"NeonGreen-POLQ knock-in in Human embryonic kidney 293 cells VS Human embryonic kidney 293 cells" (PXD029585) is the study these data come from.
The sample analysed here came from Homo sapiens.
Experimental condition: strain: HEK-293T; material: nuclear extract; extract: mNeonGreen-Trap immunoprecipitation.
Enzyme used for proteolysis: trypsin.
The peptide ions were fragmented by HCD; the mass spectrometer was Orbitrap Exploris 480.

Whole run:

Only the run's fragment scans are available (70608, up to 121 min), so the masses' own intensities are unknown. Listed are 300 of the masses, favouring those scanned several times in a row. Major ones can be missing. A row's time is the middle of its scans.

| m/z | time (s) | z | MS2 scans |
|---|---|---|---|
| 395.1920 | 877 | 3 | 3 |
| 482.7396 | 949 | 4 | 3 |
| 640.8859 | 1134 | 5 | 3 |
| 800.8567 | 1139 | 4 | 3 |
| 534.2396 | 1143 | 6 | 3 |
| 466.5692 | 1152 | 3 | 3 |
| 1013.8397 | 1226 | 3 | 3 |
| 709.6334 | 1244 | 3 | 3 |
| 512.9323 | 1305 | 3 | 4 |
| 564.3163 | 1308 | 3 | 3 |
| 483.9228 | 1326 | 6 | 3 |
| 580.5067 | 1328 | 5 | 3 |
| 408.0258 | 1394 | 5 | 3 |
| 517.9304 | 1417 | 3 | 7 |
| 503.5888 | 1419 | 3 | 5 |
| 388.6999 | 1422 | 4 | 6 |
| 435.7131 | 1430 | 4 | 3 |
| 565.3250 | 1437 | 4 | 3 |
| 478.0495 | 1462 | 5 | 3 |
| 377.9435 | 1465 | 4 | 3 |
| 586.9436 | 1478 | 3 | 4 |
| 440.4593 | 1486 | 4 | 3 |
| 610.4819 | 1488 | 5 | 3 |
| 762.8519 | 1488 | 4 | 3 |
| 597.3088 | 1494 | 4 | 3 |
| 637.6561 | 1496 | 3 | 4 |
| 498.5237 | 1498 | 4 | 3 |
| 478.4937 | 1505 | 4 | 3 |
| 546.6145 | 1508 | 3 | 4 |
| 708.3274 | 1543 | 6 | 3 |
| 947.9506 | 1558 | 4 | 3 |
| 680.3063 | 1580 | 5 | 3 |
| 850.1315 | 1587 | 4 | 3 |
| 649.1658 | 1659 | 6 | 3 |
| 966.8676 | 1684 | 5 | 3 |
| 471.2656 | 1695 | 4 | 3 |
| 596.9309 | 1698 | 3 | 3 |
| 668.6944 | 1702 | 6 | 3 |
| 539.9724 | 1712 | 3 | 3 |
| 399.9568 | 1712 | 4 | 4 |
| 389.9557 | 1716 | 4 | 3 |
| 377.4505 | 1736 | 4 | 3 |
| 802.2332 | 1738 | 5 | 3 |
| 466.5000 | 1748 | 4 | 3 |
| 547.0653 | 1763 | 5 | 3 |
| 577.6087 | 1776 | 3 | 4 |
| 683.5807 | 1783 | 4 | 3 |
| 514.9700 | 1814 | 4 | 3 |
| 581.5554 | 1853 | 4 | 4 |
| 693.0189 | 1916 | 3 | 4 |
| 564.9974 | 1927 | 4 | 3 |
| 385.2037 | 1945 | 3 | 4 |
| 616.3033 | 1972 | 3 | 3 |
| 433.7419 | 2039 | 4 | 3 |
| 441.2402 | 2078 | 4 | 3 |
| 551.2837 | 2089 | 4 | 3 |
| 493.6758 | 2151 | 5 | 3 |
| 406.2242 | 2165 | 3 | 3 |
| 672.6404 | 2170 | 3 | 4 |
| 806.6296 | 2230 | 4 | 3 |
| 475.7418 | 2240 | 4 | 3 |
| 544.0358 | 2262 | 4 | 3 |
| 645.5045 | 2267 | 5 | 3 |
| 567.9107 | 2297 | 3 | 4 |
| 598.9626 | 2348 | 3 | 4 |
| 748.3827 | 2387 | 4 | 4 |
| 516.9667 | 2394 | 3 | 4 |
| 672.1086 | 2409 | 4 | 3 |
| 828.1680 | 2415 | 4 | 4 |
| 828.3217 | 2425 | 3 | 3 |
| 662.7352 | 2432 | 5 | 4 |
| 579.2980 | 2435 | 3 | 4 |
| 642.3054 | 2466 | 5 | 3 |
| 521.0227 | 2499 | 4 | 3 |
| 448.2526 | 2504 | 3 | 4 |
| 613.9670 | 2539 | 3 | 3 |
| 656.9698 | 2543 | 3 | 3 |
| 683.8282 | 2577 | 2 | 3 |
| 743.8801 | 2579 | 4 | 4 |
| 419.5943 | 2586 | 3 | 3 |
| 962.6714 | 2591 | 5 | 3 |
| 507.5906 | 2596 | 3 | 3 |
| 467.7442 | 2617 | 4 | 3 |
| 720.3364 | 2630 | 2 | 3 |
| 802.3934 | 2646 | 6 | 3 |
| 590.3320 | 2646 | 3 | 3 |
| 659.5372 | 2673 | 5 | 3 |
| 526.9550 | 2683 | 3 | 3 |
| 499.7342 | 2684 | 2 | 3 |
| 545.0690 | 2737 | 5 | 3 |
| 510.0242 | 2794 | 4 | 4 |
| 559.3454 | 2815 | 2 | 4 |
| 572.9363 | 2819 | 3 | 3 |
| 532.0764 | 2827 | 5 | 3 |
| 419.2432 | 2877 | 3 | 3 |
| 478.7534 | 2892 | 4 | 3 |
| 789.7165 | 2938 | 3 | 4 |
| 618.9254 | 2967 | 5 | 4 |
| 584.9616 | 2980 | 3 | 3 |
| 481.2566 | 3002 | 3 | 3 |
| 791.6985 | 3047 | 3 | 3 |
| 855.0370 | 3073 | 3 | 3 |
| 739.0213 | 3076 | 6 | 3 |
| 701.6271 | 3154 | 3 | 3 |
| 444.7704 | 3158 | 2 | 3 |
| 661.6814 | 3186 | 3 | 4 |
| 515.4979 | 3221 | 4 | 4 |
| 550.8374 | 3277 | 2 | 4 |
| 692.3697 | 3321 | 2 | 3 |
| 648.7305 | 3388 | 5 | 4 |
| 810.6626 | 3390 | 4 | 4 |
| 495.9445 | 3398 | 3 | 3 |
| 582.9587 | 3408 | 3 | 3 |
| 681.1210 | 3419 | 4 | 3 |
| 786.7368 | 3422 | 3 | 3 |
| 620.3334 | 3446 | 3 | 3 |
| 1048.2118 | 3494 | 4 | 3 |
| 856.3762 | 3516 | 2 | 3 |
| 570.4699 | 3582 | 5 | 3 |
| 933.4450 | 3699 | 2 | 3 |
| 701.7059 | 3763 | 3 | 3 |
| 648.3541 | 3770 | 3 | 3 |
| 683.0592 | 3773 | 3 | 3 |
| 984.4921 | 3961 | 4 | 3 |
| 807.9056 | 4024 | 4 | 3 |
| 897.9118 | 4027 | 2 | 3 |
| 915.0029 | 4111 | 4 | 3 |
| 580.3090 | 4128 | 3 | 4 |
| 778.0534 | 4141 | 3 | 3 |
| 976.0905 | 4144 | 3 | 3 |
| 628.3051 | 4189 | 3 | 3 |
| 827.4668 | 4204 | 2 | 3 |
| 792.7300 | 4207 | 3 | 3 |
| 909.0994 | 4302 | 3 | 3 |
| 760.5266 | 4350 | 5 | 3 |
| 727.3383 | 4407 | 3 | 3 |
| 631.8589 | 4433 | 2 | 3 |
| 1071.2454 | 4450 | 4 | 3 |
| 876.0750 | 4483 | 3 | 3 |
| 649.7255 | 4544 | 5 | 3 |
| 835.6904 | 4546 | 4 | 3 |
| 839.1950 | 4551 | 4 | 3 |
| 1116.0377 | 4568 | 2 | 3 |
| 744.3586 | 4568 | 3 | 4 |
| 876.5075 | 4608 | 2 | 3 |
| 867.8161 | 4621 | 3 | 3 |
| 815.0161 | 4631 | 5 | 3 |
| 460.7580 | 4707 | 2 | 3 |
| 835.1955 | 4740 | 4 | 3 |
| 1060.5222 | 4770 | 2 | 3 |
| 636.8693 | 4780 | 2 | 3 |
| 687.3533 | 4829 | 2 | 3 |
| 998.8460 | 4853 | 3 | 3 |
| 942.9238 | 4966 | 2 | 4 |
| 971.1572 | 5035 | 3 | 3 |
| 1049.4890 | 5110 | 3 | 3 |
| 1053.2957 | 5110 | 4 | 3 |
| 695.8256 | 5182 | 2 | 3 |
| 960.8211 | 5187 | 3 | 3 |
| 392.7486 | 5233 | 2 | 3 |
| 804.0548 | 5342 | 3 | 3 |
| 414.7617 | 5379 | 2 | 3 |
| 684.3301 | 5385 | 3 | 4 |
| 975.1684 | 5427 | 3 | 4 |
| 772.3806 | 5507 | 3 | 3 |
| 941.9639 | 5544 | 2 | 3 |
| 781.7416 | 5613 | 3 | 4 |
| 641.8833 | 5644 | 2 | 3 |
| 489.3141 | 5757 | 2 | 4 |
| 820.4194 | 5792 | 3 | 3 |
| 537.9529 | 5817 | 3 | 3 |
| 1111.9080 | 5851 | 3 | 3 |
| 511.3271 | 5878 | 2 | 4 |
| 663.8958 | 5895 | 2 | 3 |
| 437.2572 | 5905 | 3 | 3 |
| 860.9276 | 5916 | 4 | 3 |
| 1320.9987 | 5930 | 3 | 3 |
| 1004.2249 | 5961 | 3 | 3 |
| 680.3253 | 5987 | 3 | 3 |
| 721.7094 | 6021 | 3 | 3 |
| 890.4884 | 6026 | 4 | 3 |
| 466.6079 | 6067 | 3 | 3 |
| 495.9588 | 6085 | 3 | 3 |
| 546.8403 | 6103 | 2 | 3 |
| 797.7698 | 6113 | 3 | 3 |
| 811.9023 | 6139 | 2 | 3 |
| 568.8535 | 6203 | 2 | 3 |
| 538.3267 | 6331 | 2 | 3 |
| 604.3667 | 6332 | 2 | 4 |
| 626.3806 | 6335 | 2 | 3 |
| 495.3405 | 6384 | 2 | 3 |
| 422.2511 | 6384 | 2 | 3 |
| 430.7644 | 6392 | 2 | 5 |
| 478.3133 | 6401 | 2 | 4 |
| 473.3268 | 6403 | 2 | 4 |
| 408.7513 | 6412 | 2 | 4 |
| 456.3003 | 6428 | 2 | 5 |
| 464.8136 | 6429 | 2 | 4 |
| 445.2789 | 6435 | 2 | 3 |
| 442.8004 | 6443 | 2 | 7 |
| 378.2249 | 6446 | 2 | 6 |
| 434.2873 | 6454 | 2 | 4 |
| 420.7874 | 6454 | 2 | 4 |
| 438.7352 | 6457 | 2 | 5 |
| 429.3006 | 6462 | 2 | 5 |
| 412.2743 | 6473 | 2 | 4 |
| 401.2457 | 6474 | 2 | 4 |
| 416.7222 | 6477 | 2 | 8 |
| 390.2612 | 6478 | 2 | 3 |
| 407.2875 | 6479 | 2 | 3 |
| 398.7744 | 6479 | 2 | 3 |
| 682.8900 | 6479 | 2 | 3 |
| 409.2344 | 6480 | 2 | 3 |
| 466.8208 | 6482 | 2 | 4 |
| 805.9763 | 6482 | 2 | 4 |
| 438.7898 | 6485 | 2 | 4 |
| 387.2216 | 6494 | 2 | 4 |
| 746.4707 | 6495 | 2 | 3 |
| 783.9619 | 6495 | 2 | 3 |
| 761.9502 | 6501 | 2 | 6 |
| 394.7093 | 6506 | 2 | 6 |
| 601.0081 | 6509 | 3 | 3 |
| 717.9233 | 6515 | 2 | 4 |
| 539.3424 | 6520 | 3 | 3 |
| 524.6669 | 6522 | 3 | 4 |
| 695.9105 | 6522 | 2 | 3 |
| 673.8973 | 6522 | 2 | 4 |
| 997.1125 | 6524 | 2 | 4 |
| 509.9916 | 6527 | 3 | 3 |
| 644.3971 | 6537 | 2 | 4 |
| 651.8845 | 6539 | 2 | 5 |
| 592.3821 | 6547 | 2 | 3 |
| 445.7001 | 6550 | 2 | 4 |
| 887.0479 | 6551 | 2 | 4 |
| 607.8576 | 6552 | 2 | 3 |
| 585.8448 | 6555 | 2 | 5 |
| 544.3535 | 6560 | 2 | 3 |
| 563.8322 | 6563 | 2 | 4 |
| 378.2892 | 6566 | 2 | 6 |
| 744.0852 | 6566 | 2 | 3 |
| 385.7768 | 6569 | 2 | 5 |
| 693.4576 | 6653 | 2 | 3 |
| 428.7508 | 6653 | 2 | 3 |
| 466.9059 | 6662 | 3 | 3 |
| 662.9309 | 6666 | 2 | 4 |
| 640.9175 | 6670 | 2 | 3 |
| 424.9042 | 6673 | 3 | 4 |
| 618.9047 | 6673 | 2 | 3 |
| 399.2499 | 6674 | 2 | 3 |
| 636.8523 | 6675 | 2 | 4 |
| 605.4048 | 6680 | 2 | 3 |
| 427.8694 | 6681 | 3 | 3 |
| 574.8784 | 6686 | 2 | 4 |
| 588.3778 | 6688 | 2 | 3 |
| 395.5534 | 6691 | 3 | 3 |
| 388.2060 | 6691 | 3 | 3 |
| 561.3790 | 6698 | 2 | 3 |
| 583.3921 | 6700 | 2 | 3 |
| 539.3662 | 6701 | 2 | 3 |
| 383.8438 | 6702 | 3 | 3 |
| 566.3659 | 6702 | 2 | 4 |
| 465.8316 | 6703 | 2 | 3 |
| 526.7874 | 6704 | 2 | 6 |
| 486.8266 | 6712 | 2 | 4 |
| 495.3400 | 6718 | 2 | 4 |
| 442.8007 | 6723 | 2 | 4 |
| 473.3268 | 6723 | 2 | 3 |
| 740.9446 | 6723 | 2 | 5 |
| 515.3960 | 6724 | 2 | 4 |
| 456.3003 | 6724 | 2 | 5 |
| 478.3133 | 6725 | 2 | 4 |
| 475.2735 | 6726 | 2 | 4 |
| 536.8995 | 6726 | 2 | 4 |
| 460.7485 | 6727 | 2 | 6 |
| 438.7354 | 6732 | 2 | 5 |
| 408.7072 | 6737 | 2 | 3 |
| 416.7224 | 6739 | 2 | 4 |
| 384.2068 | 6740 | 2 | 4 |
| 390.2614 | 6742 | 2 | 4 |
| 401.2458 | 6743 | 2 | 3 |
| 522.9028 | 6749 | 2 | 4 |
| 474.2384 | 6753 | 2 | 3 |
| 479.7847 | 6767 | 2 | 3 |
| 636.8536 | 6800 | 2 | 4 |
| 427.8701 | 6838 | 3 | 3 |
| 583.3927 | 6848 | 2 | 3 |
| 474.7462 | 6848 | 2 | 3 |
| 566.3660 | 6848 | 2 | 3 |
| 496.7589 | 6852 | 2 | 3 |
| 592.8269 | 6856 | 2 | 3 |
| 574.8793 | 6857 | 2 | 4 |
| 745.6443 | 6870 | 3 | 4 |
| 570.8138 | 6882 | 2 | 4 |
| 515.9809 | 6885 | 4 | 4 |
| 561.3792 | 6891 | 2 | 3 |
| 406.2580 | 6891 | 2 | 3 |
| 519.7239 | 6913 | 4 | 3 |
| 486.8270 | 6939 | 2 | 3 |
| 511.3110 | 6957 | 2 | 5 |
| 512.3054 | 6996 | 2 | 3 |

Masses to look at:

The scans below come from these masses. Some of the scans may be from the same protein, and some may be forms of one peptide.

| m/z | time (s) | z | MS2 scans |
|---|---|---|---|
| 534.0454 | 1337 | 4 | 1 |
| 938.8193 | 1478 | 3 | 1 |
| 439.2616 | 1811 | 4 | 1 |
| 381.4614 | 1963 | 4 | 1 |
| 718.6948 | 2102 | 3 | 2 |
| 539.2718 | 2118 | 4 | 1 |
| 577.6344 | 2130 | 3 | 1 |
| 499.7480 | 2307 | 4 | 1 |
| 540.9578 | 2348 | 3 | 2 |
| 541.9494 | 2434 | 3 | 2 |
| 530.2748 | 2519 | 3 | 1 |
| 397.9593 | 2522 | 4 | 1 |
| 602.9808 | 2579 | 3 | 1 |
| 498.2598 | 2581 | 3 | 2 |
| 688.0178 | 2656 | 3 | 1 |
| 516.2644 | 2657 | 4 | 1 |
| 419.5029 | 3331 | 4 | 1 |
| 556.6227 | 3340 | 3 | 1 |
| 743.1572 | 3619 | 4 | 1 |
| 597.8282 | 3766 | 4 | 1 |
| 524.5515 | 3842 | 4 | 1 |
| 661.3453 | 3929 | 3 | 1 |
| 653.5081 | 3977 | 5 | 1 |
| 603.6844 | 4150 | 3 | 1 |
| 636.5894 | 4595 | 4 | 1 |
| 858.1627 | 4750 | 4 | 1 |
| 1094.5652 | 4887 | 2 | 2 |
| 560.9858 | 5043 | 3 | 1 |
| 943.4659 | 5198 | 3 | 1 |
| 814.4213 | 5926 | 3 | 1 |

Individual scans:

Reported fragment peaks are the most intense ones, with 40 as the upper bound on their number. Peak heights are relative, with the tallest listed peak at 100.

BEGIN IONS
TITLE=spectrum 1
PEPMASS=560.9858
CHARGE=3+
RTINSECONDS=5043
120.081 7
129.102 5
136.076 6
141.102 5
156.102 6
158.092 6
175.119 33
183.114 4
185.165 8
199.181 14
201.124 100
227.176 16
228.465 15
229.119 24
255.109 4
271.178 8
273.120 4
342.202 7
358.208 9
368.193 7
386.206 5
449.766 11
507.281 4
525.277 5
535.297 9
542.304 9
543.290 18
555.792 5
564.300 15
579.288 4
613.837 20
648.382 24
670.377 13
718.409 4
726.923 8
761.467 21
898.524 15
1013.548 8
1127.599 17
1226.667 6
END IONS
Explained peaks: [(175.119, "y1"), (535.297, "y4"), (648.382, "y5"), (761.467, "y6"), (898.524, "y7"), (449.766, "y7^2+"), (1013.548, "y8"), (507.281, "y8^2+"), (1127.599, "y9"), (564.300, "y9^2+"), (1226.667, "y10"), (613.837, "y10^2+"), (670.377, "y11^2+"), (726.923, "y12^2+"), (229.119, "b2"), (342.202, "b3"), (158.092, "y1-NH3"), (555.792, "y9-NH3^2+"), (718.409, "y12-NH3^2+"), (201.124, "a2"), (199.181, "IL-CO internal"), (227.176, "IL internal"), (120.081, "imm. F")]
Leading candidate: DILLVNDHLLNFVR
Chance of being right: 0.99

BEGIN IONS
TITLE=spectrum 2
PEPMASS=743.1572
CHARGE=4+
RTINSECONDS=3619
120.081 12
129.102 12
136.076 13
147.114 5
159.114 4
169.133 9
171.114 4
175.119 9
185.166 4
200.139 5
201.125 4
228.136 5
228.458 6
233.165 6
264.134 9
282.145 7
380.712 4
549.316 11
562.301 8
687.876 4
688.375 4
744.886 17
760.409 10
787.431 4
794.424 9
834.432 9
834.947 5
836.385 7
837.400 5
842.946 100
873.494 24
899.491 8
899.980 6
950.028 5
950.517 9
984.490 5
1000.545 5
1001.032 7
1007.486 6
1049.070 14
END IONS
Explained peaks: [(175.119, "y1"), (687.876, "y11^2+"), (744.886, "y12^2+"), (794.424, "y13^2+"), (842.946, "y14^2+"), (562.301, "y14^3+"), (899.491, "y15^2+"), (950.028, "y16^2+"), (1000.545, "y17^2+"), (1049.070, "y18^2+"), (549.316, "b5"), (760.409, "b7"), (380.712, "b7^2+"), (873.494, "b8"), (787.431, "y6-NH3"), (834.432, "y14-NH3^2+"), (200.139, "NL-CO internal"), (228.136, "NL internal"), (136.076, "imm. Y"), (688.375, "y11^2+ 13C")]
Leading candidate: LAIHNPNLPTTLPVNSQNIQPVRYNR
Chance of being right: 0.90

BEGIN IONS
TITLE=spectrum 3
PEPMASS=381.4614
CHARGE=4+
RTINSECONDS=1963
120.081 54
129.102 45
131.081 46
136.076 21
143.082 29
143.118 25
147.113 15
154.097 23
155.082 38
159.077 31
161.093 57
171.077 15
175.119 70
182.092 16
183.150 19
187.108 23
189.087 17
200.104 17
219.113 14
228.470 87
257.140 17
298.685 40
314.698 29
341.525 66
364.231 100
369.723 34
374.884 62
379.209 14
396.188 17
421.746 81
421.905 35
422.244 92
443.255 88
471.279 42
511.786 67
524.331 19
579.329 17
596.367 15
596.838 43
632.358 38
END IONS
Explained peaks: -
Leading candidate: no reliable match

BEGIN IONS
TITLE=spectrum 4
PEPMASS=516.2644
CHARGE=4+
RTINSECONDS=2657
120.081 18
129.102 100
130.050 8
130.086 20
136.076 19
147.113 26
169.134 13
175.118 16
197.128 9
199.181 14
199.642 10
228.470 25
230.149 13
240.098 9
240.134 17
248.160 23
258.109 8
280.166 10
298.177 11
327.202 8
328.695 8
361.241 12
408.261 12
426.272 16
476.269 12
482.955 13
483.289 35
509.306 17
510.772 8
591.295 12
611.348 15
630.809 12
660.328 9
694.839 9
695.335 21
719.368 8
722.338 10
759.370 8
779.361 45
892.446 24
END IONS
Explained peaks: [(147.113, "y1"), (248.160, "y2"), (361.241, "y3"), (476.269, "y4"), (591.295, "y5"), (722.338, "y6"), (779.361, "y7"), (892.446, "y8"), (510.772, "y9^2+"), (230.149, "b2"), (327.202, "b3"), (426.272, "b4"), (129.102, "y1-H2O"), (130.086, "y1-NH3"), (630.809, "y11-H2O^2+"), (694.839, "y12-H2O^2+"), (695.335, "y12-NH3^2+"), (759.370, "y13-H2O^2+"), (408.261, "b4-H2O"), (509.306, "b5-H2O"), (169.134, "PV-CO internal"), (197.128, "PV internal"), (240.098, "EQ-H2O internal"), (258.109, "EQ internal"), (280.166, "TPV-H2O internal"), (298.177, "TPV internal")]
Leading candidate: KTPVTEQEEKLGMDDLTK
Chance of being right: 0.99

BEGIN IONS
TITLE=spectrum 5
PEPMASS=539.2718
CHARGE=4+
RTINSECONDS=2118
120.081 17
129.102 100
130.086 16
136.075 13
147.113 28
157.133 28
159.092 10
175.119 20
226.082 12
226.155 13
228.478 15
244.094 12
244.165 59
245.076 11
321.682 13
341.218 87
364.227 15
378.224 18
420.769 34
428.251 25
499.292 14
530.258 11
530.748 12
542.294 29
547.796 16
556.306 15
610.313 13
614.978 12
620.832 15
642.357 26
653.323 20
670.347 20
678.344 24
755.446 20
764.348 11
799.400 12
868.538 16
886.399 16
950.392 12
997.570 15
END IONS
Explained peaks: [(147.113, "y1"), (244.165, "y2"), (341.218, "y3"), (428.251, "y4"), (542.294, "y5"), (670.347, "y6"), (799.400, "y7"), (642.357, "b5"), (321.682, "b5^2+"), (755.446, "b6"), (378.224, "b6^2+"), (997.570, "b8"), (499.292, "b8^2+"), (556.306, "b9^2+"), (620.832, "b10^2+"), (678.344, "b11^2+"), (129.102, "y1-H2O"), (130.086, "y1-NH3"), (226.155, "y2-H2O"), (653.323, "y6-NH3"), (547.796, "b9-NH3^2+"), (226.082, "EN-H2O internal"), (244.094, "EN internal"), (245.076, "ED internal")]
Leading candidate: RLKEDILENEDEQNSPPK
Chance of being right: 0.99

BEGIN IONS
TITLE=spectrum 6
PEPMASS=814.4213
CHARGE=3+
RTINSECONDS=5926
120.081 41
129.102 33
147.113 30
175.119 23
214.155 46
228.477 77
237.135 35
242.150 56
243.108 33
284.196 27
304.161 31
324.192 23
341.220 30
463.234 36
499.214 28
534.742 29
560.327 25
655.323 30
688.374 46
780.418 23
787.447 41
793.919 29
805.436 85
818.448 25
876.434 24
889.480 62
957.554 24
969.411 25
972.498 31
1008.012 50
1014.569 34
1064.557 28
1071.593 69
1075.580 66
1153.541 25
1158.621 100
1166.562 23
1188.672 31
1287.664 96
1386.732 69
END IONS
Explained peaks: [(175.119, "y1"), (304.161, "y2"), (876.434, "y7"), (793.919, "y14^2+"), (972.498, "y17^2+"), (1008.012, "y18^2+"), (1064.557, "y19^2+"), (243.108, "b3"), (655.323, "y5-NH3"), (120.081, "imm. F")]
Leading candidate: GNAALAELDQLLAVADFGPRDER
Chance of being right: 0.90
Likely co-fragmented peptide: LAPANGMPTGENVISVAELINAMK [z=3] - y1 147.113, y4 463.234, y7 818.448, y8 889.480, y10 1075.580, y11 1188.672

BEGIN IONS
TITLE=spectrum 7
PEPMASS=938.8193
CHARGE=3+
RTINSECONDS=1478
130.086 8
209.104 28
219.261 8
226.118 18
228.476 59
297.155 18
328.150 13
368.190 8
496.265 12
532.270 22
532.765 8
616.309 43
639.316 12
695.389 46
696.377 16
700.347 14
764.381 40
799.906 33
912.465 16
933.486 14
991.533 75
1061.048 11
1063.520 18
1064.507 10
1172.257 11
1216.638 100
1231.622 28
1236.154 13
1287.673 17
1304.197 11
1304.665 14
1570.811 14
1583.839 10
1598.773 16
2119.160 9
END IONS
Explained peaks: [(695.389, "y7"), (991.533, "y10"), (496.265, "y10^2+"), (1216.638, "y12"), (1287.673, "y13"), (1583.839, "y16"), (209.104, "b2"), (639.316, "b5"), (1063.520, "b9"), (532.270, "b9^2+"), (1231.622, "b11"), (616.309, "b11^2+"), (700.347, "b13^2+"), (764.381, "b14^2+"), (1598.773, "b15"), (799.906, "b15^2+"), (912.465, "b17^2+"), (328.150, "b3-H2O"), (1570.811, "a15"), (226.118, "PQ internal"), (297.155, "PQA internal"), (368.190, "AQPA internal")]
Leading candidate: HAHHRPQAQPAPAQAPQPAQPPATGPR
Chance of being right: 0.90

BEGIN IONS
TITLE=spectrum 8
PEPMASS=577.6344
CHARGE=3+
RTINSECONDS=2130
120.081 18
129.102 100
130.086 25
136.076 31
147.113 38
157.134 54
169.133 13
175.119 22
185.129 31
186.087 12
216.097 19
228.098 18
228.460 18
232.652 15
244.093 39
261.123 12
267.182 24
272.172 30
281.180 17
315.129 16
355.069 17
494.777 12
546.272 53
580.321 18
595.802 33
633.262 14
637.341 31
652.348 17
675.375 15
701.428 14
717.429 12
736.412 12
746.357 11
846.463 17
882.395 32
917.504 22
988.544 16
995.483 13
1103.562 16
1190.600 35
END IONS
Explained peaks: [(175.119, "y1"), (580.321, "y6"), (637.341, "y7"), (736.412, "y8"), (882.395, "b8"), (995.483, "b9")]
Leading candidate: RGAPQDQELVGPGPPGR
Chance of being right: 0.90

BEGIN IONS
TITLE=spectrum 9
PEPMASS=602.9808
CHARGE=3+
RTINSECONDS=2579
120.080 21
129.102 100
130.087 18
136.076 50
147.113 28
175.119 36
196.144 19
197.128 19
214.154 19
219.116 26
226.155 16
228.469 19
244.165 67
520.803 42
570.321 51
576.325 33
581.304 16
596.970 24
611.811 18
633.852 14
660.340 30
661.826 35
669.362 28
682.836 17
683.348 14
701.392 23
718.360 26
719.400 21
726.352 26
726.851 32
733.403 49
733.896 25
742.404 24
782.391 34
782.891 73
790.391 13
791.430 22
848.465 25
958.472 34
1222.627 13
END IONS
Explained peaks: [(175.119, "y1"), (848.465, "y7"), (661.826, "y11^2+"), (726.352, "y12^2+"), (782.891, "y13^2+"), (958.472, "b8"), (214.154, "a2"), (596.970, "prec-NH3^3+"), (726.851, "y12^2+ 13C")]
Leading candidate: QILETMQNDRTTISR as its M+1 isotope
Chance of being right: 0.70
Next best: NKEATGKDVESYLQPK (0.15)
Different peptides fit this precursor.

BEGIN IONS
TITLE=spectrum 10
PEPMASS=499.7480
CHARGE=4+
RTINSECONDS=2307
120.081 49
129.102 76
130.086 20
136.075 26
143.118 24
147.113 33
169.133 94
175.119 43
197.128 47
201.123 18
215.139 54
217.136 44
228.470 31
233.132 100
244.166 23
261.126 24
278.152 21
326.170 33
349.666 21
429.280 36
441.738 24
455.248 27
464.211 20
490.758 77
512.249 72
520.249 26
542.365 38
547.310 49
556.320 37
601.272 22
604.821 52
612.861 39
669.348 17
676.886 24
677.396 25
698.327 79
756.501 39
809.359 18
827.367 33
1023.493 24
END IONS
Explained peaks: [(175.119, "y1"), (455.248, "y7^2+"), (547.310, "y9^2+"), (604.821, "y10^2+"), (669.348, "y11^2+"), (120.081, "b2-H2O^2+"), (136.075, "imm. Y")]
Leading candidate: QKEGESEDLASRLQYSR
Chance of being right: 0.90
Likely co-fragmented peptide: M(ox)IVDPVEPHGEMK [z=3] - y1 147.113, b2 261.126, y2 278.152, y5 601.272, y6 698.327, y7 827.367, y9 1023.493

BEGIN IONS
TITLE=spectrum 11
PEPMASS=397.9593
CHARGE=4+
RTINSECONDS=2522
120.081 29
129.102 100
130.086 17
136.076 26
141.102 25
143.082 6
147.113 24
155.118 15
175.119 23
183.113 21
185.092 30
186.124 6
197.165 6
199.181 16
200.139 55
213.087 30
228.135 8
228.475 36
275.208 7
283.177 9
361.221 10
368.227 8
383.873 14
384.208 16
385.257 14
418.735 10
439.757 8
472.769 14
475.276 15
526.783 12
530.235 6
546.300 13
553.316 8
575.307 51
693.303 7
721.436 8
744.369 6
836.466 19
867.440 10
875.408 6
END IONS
Explained peaks: [(147.113, "y1"), (275.208, "y2"), (553.316, "y4"), (867.440, "y7"), (526.783, "y9^2+"), (575.307, "y10^2+"), (383.873, "y10^3+"), (228.135, "b2"), (129.102, "y1-H2O"), (130.086, "y1-NH3"), (200.139, "a2"), (283.177, "PGK internal"), (120.081, "imm. F"), (384.208, "y10^3+ 13C")]
Leading candidate: NLPDPGKAQDFMKK
Chance of being right: 0.99

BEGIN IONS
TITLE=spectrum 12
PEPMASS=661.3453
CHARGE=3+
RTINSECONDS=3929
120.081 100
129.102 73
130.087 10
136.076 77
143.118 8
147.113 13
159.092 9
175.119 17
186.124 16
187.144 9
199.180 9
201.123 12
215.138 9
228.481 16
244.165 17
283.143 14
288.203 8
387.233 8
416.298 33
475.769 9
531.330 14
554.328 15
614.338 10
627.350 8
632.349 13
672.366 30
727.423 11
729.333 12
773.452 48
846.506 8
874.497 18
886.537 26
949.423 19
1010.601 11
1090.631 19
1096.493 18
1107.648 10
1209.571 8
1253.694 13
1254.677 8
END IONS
Explained peaks: [(147.113, "y1"), (416.298, "y3"), (531.330, "y4"), (773.452, "y6"), (387.233, "y6^2+"), (886.537, "y7"), (1090.631, "y9"), (1253.694, "y10"), (627.350, "y10^2+"), (186.124, "b2"), (729.333, "b7"), (949.423, "b9"), (1096.493, "b10"), (1209.571, "b11"), (129.102, "y1-H2O"), (130.087, "y1-NH3"), (120.081, "imm. F"), (136.076, "imm. Y")]
Leading candidate: GKEEEGVYGFLIEDIRK
Chance of being right: 0.99

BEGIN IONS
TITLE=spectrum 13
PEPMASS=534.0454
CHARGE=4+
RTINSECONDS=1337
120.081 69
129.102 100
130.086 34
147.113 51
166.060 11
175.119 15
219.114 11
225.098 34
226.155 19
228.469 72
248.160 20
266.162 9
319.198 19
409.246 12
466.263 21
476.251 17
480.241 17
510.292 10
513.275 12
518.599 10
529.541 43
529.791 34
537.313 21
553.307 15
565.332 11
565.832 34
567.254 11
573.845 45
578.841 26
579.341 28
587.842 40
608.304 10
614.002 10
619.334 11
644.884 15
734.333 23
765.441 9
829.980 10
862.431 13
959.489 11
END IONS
Explained peaks: [(147.113, "y1"), (476.251, "y4"), (734.333, "y6"), (862.431, "y7"), (959.489, "y8"), (480.241, "y8^2+"), (537.313, "b11^2+"), (587.842, "b12^2+"), (510.292, "b15^3+"), (553.307, "b16^3+"), (619.334, "b18^3+"), (129.102, "y1-H2O"), (130.086, "y1-NH3"), (578.841, "b12-H2O^2+"), (529.541, "prec-H2O^4+"), (529.791, "prec-NH3^4+"), (226.155, "PK internal"), (579.341, "b12-H2O^2+ 13C")]
Leading candidate: RGRPPKPLGGGTPKEEPTMK
Chance of being right: 0.90

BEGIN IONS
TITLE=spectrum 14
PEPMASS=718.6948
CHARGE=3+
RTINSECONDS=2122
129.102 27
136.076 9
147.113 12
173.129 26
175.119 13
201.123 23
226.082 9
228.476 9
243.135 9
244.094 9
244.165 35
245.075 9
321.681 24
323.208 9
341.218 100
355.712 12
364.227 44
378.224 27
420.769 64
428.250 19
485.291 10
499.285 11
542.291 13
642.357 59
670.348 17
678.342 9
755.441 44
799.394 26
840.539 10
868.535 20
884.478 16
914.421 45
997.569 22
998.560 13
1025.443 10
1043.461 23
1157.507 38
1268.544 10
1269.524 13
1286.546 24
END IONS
Same neutral mass as scan 5, at another charge and at about the same time. Shared peaks include that scan's b11^2+, y1, y2, y3, y4, y5, y6 and y7.
Explained peaks: [(147.113, "y1"), (244.165, "y2"), (341.218, "y3"), (428.250, "y4"), (542.291, "y5"), (670.348, "y6"), (799.394, "y7"), (914.421, "y8"), (1043.461, "y9"), (1157.507, "y10"), (1286.546, "y11"), (642.357, "b5"), (321.681, "b5^2+"), (755.441, "b6"), (378.224, "b6^2+"), (997.569, "b8"), (499.285, "b8^2+"), (678.342, "b11^2+"), (129.102, "y1-H2O"), (323.208, "y3-H2O"), (1025.443, "y9-H2O"), (1268.544, "y11-H2O"), (1269.524, "y11-NH3"), (226.082, "EN-H2O internal"), (243.135, "LE internal"), (244.094, "EN internal"), (245.075, "ED internal")]
Leading candidate: RLKEDILENEDEQNSPPK
Chance of being right: 0.99

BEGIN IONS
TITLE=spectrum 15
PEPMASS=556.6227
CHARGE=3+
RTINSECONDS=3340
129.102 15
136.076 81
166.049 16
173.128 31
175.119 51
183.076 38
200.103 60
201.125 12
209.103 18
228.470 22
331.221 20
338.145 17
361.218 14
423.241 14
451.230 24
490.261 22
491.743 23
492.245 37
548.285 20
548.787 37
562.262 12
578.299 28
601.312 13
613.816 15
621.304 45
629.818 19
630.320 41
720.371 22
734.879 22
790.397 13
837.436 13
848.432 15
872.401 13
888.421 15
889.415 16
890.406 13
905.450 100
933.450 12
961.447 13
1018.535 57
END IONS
Explained peaks: [(175.119, "y1"), (361.218, "y3"), (490.261, "y4"), (621.304, "y5"), (720.371, "y6"), (848.432, "y7"), (905.450, "y8"), (1018.535, "y9"), (578.299, "y10^2+"), (613.816, "y11^2+"), (734.879, "y13^2+"), (200.103, "b2"), (888.421, "y8-NH3"), (790.397, "y14-NH3^2+"), (183.076, "b2-NH3"), (209.103, "AH internal"), (338.145, "EAH internal"), (451.230, "LEAH internal")]
Leading candidate: AQLEAHLGQVMESVR
Chance of being right: 0.99

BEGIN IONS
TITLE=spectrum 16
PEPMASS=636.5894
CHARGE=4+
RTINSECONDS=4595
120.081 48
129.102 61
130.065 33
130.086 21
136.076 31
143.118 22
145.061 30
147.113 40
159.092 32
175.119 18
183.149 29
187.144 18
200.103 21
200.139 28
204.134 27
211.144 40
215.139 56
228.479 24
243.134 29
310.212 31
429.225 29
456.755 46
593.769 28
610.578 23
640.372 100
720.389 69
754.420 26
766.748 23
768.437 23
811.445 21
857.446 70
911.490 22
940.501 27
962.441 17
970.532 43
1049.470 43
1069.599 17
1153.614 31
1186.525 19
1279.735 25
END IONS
Explained peaks: [(147.113, "y1"), (204.134, "y2"), (962.441, "y9"), (1049.470, "y10"), (1186.525, "y11"), (593.769, "y11^2+"), (766.748, "y21^3+"), (145.061, "b2"), (129.102, "y1-H2O"), (130.086, "y1-NH3")]
Leading candidate: SGTSTLRLLTTILHSDGDLTEQGK
Chance of being right: 0.90

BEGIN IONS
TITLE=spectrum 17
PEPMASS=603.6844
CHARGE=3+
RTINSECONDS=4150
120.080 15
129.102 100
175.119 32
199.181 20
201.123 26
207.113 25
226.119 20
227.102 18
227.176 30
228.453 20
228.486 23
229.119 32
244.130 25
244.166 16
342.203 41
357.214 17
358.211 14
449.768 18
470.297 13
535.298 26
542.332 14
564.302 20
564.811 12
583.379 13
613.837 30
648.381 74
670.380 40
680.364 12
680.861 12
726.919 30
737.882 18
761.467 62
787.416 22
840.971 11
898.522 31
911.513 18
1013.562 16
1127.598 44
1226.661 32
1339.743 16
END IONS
Relative to scan 1, the neutral mass is about 128.10 Da heavier. Shared peaks include scan 1's y7^2+, y8, y9, y9^2+, y10, y10^2+, y11^2+ and y12^2+. Moved by the same mass: scan 1's b2 to 357.214 (b3 here), b3 to 470.297 (b4 here).
Explained peaks: [(175.119, "y1"), (535.298, "y4"), (648.381, "y5"), (761.467, "y6"), (898.522, "y7"), (449.768, "y7^2+"), (1013.562, "y8"), (1127.598, "y9"), (564.302, "y9^2+"), (1226.661, "y10"), (613.837, "y10^2+"), (1339.743, "y11"), (670.380, "y11^2+"), (726.919, "y12^2+"), (840.971, "y14^2+"), (244.130, "b2"), (357.214, "b3"), (470.297, "b4"), (583.379, "b5"), (911.513, "b8"), (226.119, "b2-H2O"), (227.102, "b2-NH3"), (199.181, "IL-CO internal"), (201.123, "DI-CO internal"), (227.176, "IL internal"), (229.119, "DI internal"), (342.203, "DIL internal"), (120.080, "imm. F")]
Leading candidate: KDILLVNDHLLNFVR
Chance of being right: 0.99

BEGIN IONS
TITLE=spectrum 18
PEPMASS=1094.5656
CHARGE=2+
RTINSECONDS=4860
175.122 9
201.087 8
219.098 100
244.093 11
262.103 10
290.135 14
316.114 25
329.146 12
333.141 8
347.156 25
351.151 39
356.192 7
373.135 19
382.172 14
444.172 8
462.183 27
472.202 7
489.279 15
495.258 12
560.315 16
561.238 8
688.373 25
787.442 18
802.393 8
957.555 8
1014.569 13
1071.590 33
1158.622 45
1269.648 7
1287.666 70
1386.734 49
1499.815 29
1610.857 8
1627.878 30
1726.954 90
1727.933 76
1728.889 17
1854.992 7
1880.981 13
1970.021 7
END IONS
Explained peaks: [(175.122, "y1"), (444.172, "b4"), (1269.648, "b11"), (1158.622, "y10-H2O"), (1287.666, "y11-NH3"), (1386.734, "y12-NH3"), (1726.954, "y15-H2O"), (1727.933, "y15-NH3"), (316.114, "GEE internal")]
Leading candidate: QGEELEVVQKEVAEM(ox)LKGR
Chance of being right: 0.60

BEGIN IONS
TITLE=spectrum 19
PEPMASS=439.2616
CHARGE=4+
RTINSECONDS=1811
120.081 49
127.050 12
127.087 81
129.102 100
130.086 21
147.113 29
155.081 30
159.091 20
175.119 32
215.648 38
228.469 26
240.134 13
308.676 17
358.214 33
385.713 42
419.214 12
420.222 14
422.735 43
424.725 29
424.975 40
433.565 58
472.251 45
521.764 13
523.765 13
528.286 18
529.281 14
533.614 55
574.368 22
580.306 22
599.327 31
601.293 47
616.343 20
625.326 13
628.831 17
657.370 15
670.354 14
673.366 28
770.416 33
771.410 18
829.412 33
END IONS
Explained peaks: [(147.113, "y1"), (574.368, "y5"), (129.102, "y1-H2O"), (130.086, "y1-NH3"), (358.214, "y7-NH3^2+"), (240.134, "b2-H2O")]
Leading candidate: EKLPRPLTSSASAIRK
Chance of being right: 0.60
Likely co-fragmented peptide: GPGDSTRPSKPGPVSWK [z=4] - b2 155.081, y3 420.222, y5 616.343, y6 673.366, y7 770.416

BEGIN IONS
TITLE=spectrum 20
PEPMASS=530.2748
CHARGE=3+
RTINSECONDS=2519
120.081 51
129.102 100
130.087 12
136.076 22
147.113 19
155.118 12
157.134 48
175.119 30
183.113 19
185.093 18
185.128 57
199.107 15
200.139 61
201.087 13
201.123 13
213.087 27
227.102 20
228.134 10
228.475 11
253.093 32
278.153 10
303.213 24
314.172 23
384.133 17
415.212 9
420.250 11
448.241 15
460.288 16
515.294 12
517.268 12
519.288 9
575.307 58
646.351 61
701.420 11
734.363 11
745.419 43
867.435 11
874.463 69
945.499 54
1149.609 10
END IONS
The same neutral mass as scan 11, in a different charge state and at about the same time. The peaks in common include that scan's b2, y1, y7 and y10^2+.
Explained peaks: [(147.113, "y1"), (867.435, "y7"), (1149.609, "y10"), (575.307, "y10^2+"), (228.134, "b2"), (129.102, "y1-H2O"), (130.087, "y1-NH3"), (200.139, "a2"), (120.081, "imm. F")]
Leading candidate: NLPDPGKAQDFMKK
Chance of being right: 0.90
Likely co-fragmented peptide: IAEVDASVVR [z=2] - y1 175.119, b2 185.128, b3 314.172, y4 460.288, y6 646.351, y7 745.419, y8 874.463, y9 945.499

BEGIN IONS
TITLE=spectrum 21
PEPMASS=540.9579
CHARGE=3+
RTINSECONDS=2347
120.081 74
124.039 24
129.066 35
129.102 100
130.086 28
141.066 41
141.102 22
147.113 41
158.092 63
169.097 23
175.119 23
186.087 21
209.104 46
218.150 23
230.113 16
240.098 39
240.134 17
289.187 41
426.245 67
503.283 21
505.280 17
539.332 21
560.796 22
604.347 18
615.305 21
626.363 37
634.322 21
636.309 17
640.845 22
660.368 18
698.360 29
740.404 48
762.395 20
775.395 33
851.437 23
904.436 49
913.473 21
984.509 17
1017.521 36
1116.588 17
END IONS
Explained peaks: [(175.119, "y1"), (660.368, "y5"), (775.395, "y6"), (904.436, "y7"), (1017.521, "y8"), (1116.588, "y9"), (505.280, "b4"), (604.347, "b5"), (158.092, "y1-NH3"), (120.081, "imm. F")]
Leading candidate: KFTQVLEDDEKIR
Chance of being right: 0.99
Likely co-fragmented peptide: NADSGVHLNRLQFQQQQNSIHAAK [z=5] - y1 147.113, b2 186.087, y2 218.150, y3 289.187, y4 426.245, y5 539.332, y6 626.363, y7 740.404

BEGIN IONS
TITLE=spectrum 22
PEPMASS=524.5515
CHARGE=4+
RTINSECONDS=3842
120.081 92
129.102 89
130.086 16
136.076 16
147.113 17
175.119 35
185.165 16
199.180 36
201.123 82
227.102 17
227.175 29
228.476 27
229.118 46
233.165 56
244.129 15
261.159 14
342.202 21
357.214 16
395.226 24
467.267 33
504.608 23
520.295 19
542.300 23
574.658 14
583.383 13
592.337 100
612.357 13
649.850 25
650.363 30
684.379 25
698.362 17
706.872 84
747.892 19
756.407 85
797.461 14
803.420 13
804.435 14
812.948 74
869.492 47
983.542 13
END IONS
Explained peaks: [(175.119, "y1"), (467.267, "y7^2+"), (592.337, "y9^2+"), (395.226, "y9^3+"), (649.850, "y10^2+"), (706.872, "y11^2+"), (756.407, "y12^2+"), (504.608, "y12^3+"), (812.948, "y13^2+"), (542.300, "y13^3+"), (869.492, "y14^2+"), (983.542, "y16^2+"), (244.129, "b2"), (357.214, "b3"), (583.383, "b5"), (803.420, "y6-NH3"), (698.362, "y11-NH3^2+"), (747.892, "y12-NH3^2+"), (804.435, "y13-NH3^2+"), (227.102, "b2-NH3"), (199.180, "IL-CO internal"), (201.123, "DI-CO internal"), (227.175, "IL internal"), (229.118, "DI internal"), (342.202, "DIL internal"), (120.081, "imm. F")]
Leading candidate: KDILLVNDHLLNFVRER as its M+1 isotope
Chance of being right: 0.99

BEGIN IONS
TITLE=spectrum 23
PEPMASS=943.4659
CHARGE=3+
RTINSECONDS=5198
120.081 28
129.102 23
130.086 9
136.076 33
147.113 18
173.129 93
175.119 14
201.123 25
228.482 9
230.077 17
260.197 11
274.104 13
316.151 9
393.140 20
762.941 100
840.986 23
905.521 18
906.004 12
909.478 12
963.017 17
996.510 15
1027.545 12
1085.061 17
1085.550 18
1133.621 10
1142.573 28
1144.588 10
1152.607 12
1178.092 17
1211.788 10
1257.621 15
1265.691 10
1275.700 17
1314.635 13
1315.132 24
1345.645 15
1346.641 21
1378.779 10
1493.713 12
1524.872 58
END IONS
Explained peaks: [(147.113, "y1"), (260.197, "y2"), (1524.872, "y14"), (762.941, "y14^2+"), (840.986, "y16^2+"), (963.017, "y18^2+"), (1027.545, "y19^2+"), (1085.061, "y20^2+"), (1142.573, "y21^2+"), (1178.092, "y22^2+"), (1314.635, "y25^2+"), (201.123, "b2"), (316.151, "b3"), (129.102, "y1-H2O"), (130.086, "y1-NH3"), (173.129, "a2"), (274.104, "DGT internal"), (1315.132, "y25^2+ 13C")]
Leading candidate: SIDGTADDEDEGVPTDQAIRAGLELLK
Chance of being right: 0.90

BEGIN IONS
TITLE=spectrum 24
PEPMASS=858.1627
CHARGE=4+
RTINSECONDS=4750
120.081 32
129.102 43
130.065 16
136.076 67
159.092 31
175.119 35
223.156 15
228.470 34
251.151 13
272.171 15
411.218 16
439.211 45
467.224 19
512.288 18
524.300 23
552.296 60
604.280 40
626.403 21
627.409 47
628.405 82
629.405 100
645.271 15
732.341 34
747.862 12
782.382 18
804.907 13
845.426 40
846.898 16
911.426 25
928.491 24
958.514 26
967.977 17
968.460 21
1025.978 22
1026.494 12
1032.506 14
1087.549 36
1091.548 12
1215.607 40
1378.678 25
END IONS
Explained peaks: [(175.119, "y1"), (467.224, "y3"), (604.280, "y4"), (732.341, "y5"), (845.426, "y6"), (958.514, "y7"), (1087.549, "y8"), (1215.607, "y9"), (1378.678, "y10"), (782.382, "y12^2+"), (846.898, "y13^2+"), (911.426, "y14^2+"), (967.977, "y15^2+"), (1032.506, "y16^2+"), (439.211, "b4"), (552.296, "b5"), (747.862, "b13^2+"), (1025.978, "b18^2+"), (411.218, "a4"), (524.300, "a5"), (223.156, "IH-CO internal"), (251.151, "IH internal"), (136.076, "imm. Y"), (159.092, "imm. W")]
Leading candidate: MGIHIPEKDASWELEENAYQELLQHYER as its M+1 isotope
Chance of being right: 0.99

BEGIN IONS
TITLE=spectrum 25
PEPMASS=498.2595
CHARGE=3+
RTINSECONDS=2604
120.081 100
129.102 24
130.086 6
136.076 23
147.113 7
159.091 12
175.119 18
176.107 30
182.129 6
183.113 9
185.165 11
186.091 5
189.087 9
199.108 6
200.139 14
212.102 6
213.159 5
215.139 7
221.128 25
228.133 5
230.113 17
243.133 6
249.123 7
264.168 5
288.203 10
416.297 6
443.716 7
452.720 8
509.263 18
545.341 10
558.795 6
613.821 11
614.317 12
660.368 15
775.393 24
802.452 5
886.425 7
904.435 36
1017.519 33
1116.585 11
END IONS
Relative to scan 21, this peptide measures about 128.10 Da lighter. Recurring here: scan 21's y1, y5, y6, y7, y8 and y9.
Explained peaks: [(175.119, "y1"), (288.203, "y2"), (416.297, "y3"), (545.341, "y4"), (660.368, "y5"), (775.393, "y6"), (904.435, "y7"), (452.720, "y7^2+"), (1017.519, "y8"), (509.263, "y8^2+"), (1116.585, "y9"), (558.795, "y9^2+"), (249.123, "b2"), (200.139, "y3-NH3^2+"), (264.168, "y4-H2O^2+"), (886.425, "y7-H2O"), (443.716, "y7-H2O^2+"), (613.821, "y10-H2O^2+"), (614.317, "y10-NH3^2+"), (221.128, "a2"), (185.165, "VL-CO internal"), (212.102, "TQ-H2O internal"), (213.159, "VL internal"), (215.139, "LE-CO internal"), (228.133, "QV internal"), (230.113, "TQ internal"), (243.133, "LE internal"), (120.081, "imm. F")]
Leading candidate: FTQVLEDDEKIR
Chance of being right: 0.99

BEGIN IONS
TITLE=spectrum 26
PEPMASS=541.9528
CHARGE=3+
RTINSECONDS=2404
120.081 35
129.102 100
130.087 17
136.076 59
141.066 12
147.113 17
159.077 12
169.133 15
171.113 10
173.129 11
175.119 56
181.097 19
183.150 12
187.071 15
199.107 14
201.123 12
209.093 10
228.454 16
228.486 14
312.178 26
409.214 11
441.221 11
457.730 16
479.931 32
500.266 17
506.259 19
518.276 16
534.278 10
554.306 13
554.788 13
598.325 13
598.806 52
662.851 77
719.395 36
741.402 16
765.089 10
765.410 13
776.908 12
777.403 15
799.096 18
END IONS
Explained peaks: [(175.119, "y1"), (312.178, "y2"), (441.221, "y3"), (554.306, "y4"), (598.806, "y9^2+"), (662.851, "y10^2+"), (719.395, "y11^2+"), (479.931, "y11^3+"), (776.908, "y12^2+"), (518.276, "y12^3+"), (187.071, "b2"), (159.077, "a2"), (777.403, "y12^2+ 13C")]
Leading candidate: ADLKERVEELEHR
Chance of being right: 0.99

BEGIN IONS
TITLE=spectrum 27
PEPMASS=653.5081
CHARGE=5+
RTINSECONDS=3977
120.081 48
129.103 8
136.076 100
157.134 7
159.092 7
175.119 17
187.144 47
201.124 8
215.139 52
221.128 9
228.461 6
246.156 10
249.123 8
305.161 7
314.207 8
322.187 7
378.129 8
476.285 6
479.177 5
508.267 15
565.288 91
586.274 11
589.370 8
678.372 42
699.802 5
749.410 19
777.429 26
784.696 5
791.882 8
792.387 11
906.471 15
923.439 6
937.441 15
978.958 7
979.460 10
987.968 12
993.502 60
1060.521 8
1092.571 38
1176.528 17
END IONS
Explained peaks: -
Leading candidate: no confident match
A peptide near this m/z would explain some peaks: TLVSEGMLTSLR [z=2] - y1 175.119, b2 215.139, b3 314.207, y4 476.285, y5 589.370, y7 777.429, y8 906.471, y9 993.502, y10 1092.571

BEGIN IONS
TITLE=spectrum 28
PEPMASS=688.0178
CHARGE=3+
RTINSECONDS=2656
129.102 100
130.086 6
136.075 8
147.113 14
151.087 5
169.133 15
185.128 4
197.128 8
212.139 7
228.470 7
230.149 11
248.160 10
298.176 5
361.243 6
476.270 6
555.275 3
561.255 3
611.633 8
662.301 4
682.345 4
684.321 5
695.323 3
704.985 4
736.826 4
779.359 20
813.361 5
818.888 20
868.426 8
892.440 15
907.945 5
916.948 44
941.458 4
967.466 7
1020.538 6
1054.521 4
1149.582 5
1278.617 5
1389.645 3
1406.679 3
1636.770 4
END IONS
Same neutral mass as scan 4, in a different charge state and at about the same time. The peaks in common include scan 4's b2, y1, y2, y3, y4, y7 and y8.
Explained peaks: [(147.113, "y1"), (248.160, "y2"), (361.243, "y3"), (476.270, "y4"), (779.359, "y7"), (892.440, "y8"), (1020.538, "y9"), (1149.582, "y10"), (1278.617, "y11"), (1406.679, "y12"), (1636.770, "y14"), (818.888, "y14^2+"), (868.426, "y15^2+"), (916.948, "y16^2+"), (611.633, "y16^3+"), (967.466, "y17^2+"), (230.149, "b2"), (907.945, "b16^2+"), (129.102, "y1-H2O"), (130.086, "y1-NH3"), (1389.645, "y12-NH3"), (212.139, "b2-H2O"), (682.345, "prec-NH3^3+"), (169.133, "PV-CO internal"), (197.128, "PV internal"), (298.176, "TPV internal"), (555.275, "PVTEQ internal"), (684.321, "PVTEQE internal")]
Leading candidate: KTPVTEQEEKLGMDDLTK
Chance of being right: 0.99

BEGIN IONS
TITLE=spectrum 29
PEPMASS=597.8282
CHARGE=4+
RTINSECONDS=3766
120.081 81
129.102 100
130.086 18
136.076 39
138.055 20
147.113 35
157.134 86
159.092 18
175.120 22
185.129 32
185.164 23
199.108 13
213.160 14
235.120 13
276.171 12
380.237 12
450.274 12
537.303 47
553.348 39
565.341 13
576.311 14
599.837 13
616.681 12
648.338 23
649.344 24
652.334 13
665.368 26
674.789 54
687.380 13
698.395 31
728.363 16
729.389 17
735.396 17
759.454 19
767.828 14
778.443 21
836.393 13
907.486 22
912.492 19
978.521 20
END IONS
Explained peaks: [(147.113, "y1"), (450.274, "y4"), (537.303, "y5"), (665.368, "y6"), (778.443, "y7"), (907.486, "y8"), (978.521, "y9"), (735.396, "y19^3+"), (185.129, "b2"), (912.492, "b8"), (649.344, "b11^2+"), (129.102, "y1-H2O"), (130.086, "y1-NH3"), (648.338, "y6-NH3"), (576.311, "b10-H2O^2+"), (157.134, "a2"), (120.081, "imm. F")]
Leading candidate: ALSQNRELKEQLAELQSGFVK
Chance of being right: 0.99

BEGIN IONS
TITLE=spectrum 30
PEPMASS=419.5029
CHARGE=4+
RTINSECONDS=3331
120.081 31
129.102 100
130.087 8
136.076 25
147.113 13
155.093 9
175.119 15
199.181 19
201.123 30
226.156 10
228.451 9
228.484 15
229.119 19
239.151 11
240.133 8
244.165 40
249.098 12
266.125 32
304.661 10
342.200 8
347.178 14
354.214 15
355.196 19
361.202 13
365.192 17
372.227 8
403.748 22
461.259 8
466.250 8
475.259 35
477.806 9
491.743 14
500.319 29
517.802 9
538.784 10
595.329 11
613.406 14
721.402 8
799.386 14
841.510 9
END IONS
Explained peaks: [(147.113, "y1"), (244.165, "y2"), (372.227, "y3"), (500.319, "y4"), (613.406, "y5"), (841.510, "y7"), (477.806, "y8^2+"), (266.125, "b2"), (365.192, "b3"), (304.661, "b5^2+"), (721.402, "b6"), (361.202, "b6^2+"), (475.259, "b8^2+"), (129.102, "y1-H2O"), (130.087, "y1-NH3"), (226.156, "y2-H2O"), (354.214, "y3-H2O"), (355.196, "y3-NH3"), (249.098, "b2-NH3"), (347.178, "b3-H2O"), (466.250, "b8-H2O^2+"), (201.123, "DL-CO internal"), (229.119, "DL internal"), (342.200, "DLL internal")]
Leading candidate: HQVKDLLDLIKQPK
Chance of being right: 0.99

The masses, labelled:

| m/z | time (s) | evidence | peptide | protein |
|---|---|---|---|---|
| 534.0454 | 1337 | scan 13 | RGRPPKPLGGGTPKEEPTMK | PDS5B |
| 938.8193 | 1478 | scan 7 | HAHHRPQAQPAPAQAPQPAQPPATGPR | KLF5 |
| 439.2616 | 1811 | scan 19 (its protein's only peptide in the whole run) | EKLPRPLTSSASAIRK (uncertain) | PHF14, if the peptide is right (rests on one peptide) |
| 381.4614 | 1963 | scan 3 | not assigned | - |
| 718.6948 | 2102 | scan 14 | RLKEDILENEDEQNSPPK | PDS5B |
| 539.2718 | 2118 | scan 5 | RLKEDILENEDEQNSPPK | PDS5B |
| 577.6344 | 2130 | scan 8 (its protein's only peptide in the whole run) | RGAPQDQELVGPGPPGR | MOSPD3 (rests on one peptide) |
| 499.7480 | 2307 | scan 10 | QKEGESEDLASRLQYSR | GOLGA2 |
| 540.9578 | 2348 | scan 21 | KFTQVLEDDEKIR | PDS5B |
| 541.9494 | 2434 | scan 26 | ADLKERVEELEHR | GOLGA2 |
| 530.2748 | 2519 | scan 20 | NLPDPGKAQDFMKK | PDS5B |
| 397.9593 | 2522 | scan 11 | NLPDPGKAQDFMKK | PDS5B |
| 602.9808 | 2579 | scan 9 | QILETMQNDRTTISR as its M+1 isotope (uncertain) | GOLGA2, if the peptide is right |
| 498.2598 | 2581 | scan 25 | FTQVLEDDEKIR | PDS5B |
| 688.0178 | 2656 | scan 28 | KTPVTEQEEKLGMDDLTK | PDS5B |
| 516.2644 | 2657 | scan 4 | KTPVTEQEEKLGMDDLTK | PDS5B |
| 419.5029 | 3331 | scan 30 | HQVKDLLDLIKQPK | PDS5B |
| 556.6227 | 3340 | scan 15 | AQLEAHLGQVMESVR | GOLGA2 |
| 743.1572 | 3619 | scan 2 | LAIHNPNLPTTLPVNSQNIQPVRYNR | KLF5 |
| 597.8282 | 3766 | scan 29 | ALSQNRELKEQLAELQSGFVK | GOLGA2 |
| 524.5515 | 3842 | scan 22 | KDILLVNDHLLNFVRER as its M+1 isotope | PDS5B |
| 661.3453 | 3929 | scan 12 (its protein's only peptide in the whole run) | GKEEEGVYGFLIEDIRK | G2E3 (rests on one peptide) |
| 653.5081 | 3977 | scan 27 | not assigned | - |
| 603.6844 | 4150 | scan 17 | KDILLVNDHLLNFVR | PDS5B |
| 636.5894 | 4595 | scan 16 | SGTSTLRLLTTILHSDGDLTEQGK | PDS5B |
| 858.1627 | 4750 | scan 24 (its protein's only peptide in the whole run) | MGIHIPEKDASWELEENAYQELLQHYER as its M+1 isotope | G2E3 (rests on one peptide) |
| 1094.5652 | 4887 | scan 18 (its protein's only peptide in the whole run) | QGEELEVVQKEVAEM(ox)LKGR (uncertain) | REXO4, if the peptide is right (rests on one peptide) |
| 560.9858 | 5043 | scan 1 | DILLVNDHLLNFVR | PDS5B |
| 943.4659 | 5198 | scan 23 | SIDGTADDEDEGVPTDQAIRAGLELLK | PDS5B |
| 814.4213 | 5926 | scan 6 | GNAALAELDQLLAVADFGPRDER | RBFA |

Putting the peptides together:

- Scans 1, 4, 5, 11, 13, 14, 16, 17, 20, 21, 22, 23, 25, 28 and 30: 12 peptides of Sister chromatid cohesion protein PDS5 homolog B (PDS5B, Q9NTI5). These scans cover residues 380-396, 504-517, 535-560, 628-654, 846-869, 1219-1236, 1269-1286 and 1290-1309 of its 1447 residues.
- Scans 2 and 7: 2 peptides of Krueppel-like factor 5 (KLF5, Q13887). These scans cover residues 53-79 and 336-361 of its 457 residues.
- Scans 10, 15, 26 and 29: 4 peptides of Golgin subfamily A member 2 (GOLGA2, Q08379). These scans cover residues 246-262, 373-387, 538-558 and 820-832 of its 1002 residues. Scan 9 may belong here too.
- Scans 12 and 24: 2 peptides of G2/M phase-specific E3 ubiquitin-protein ligase (G2E3, Q7L622). These scans cover residues 55-71 and 205-232 of its 706 residues.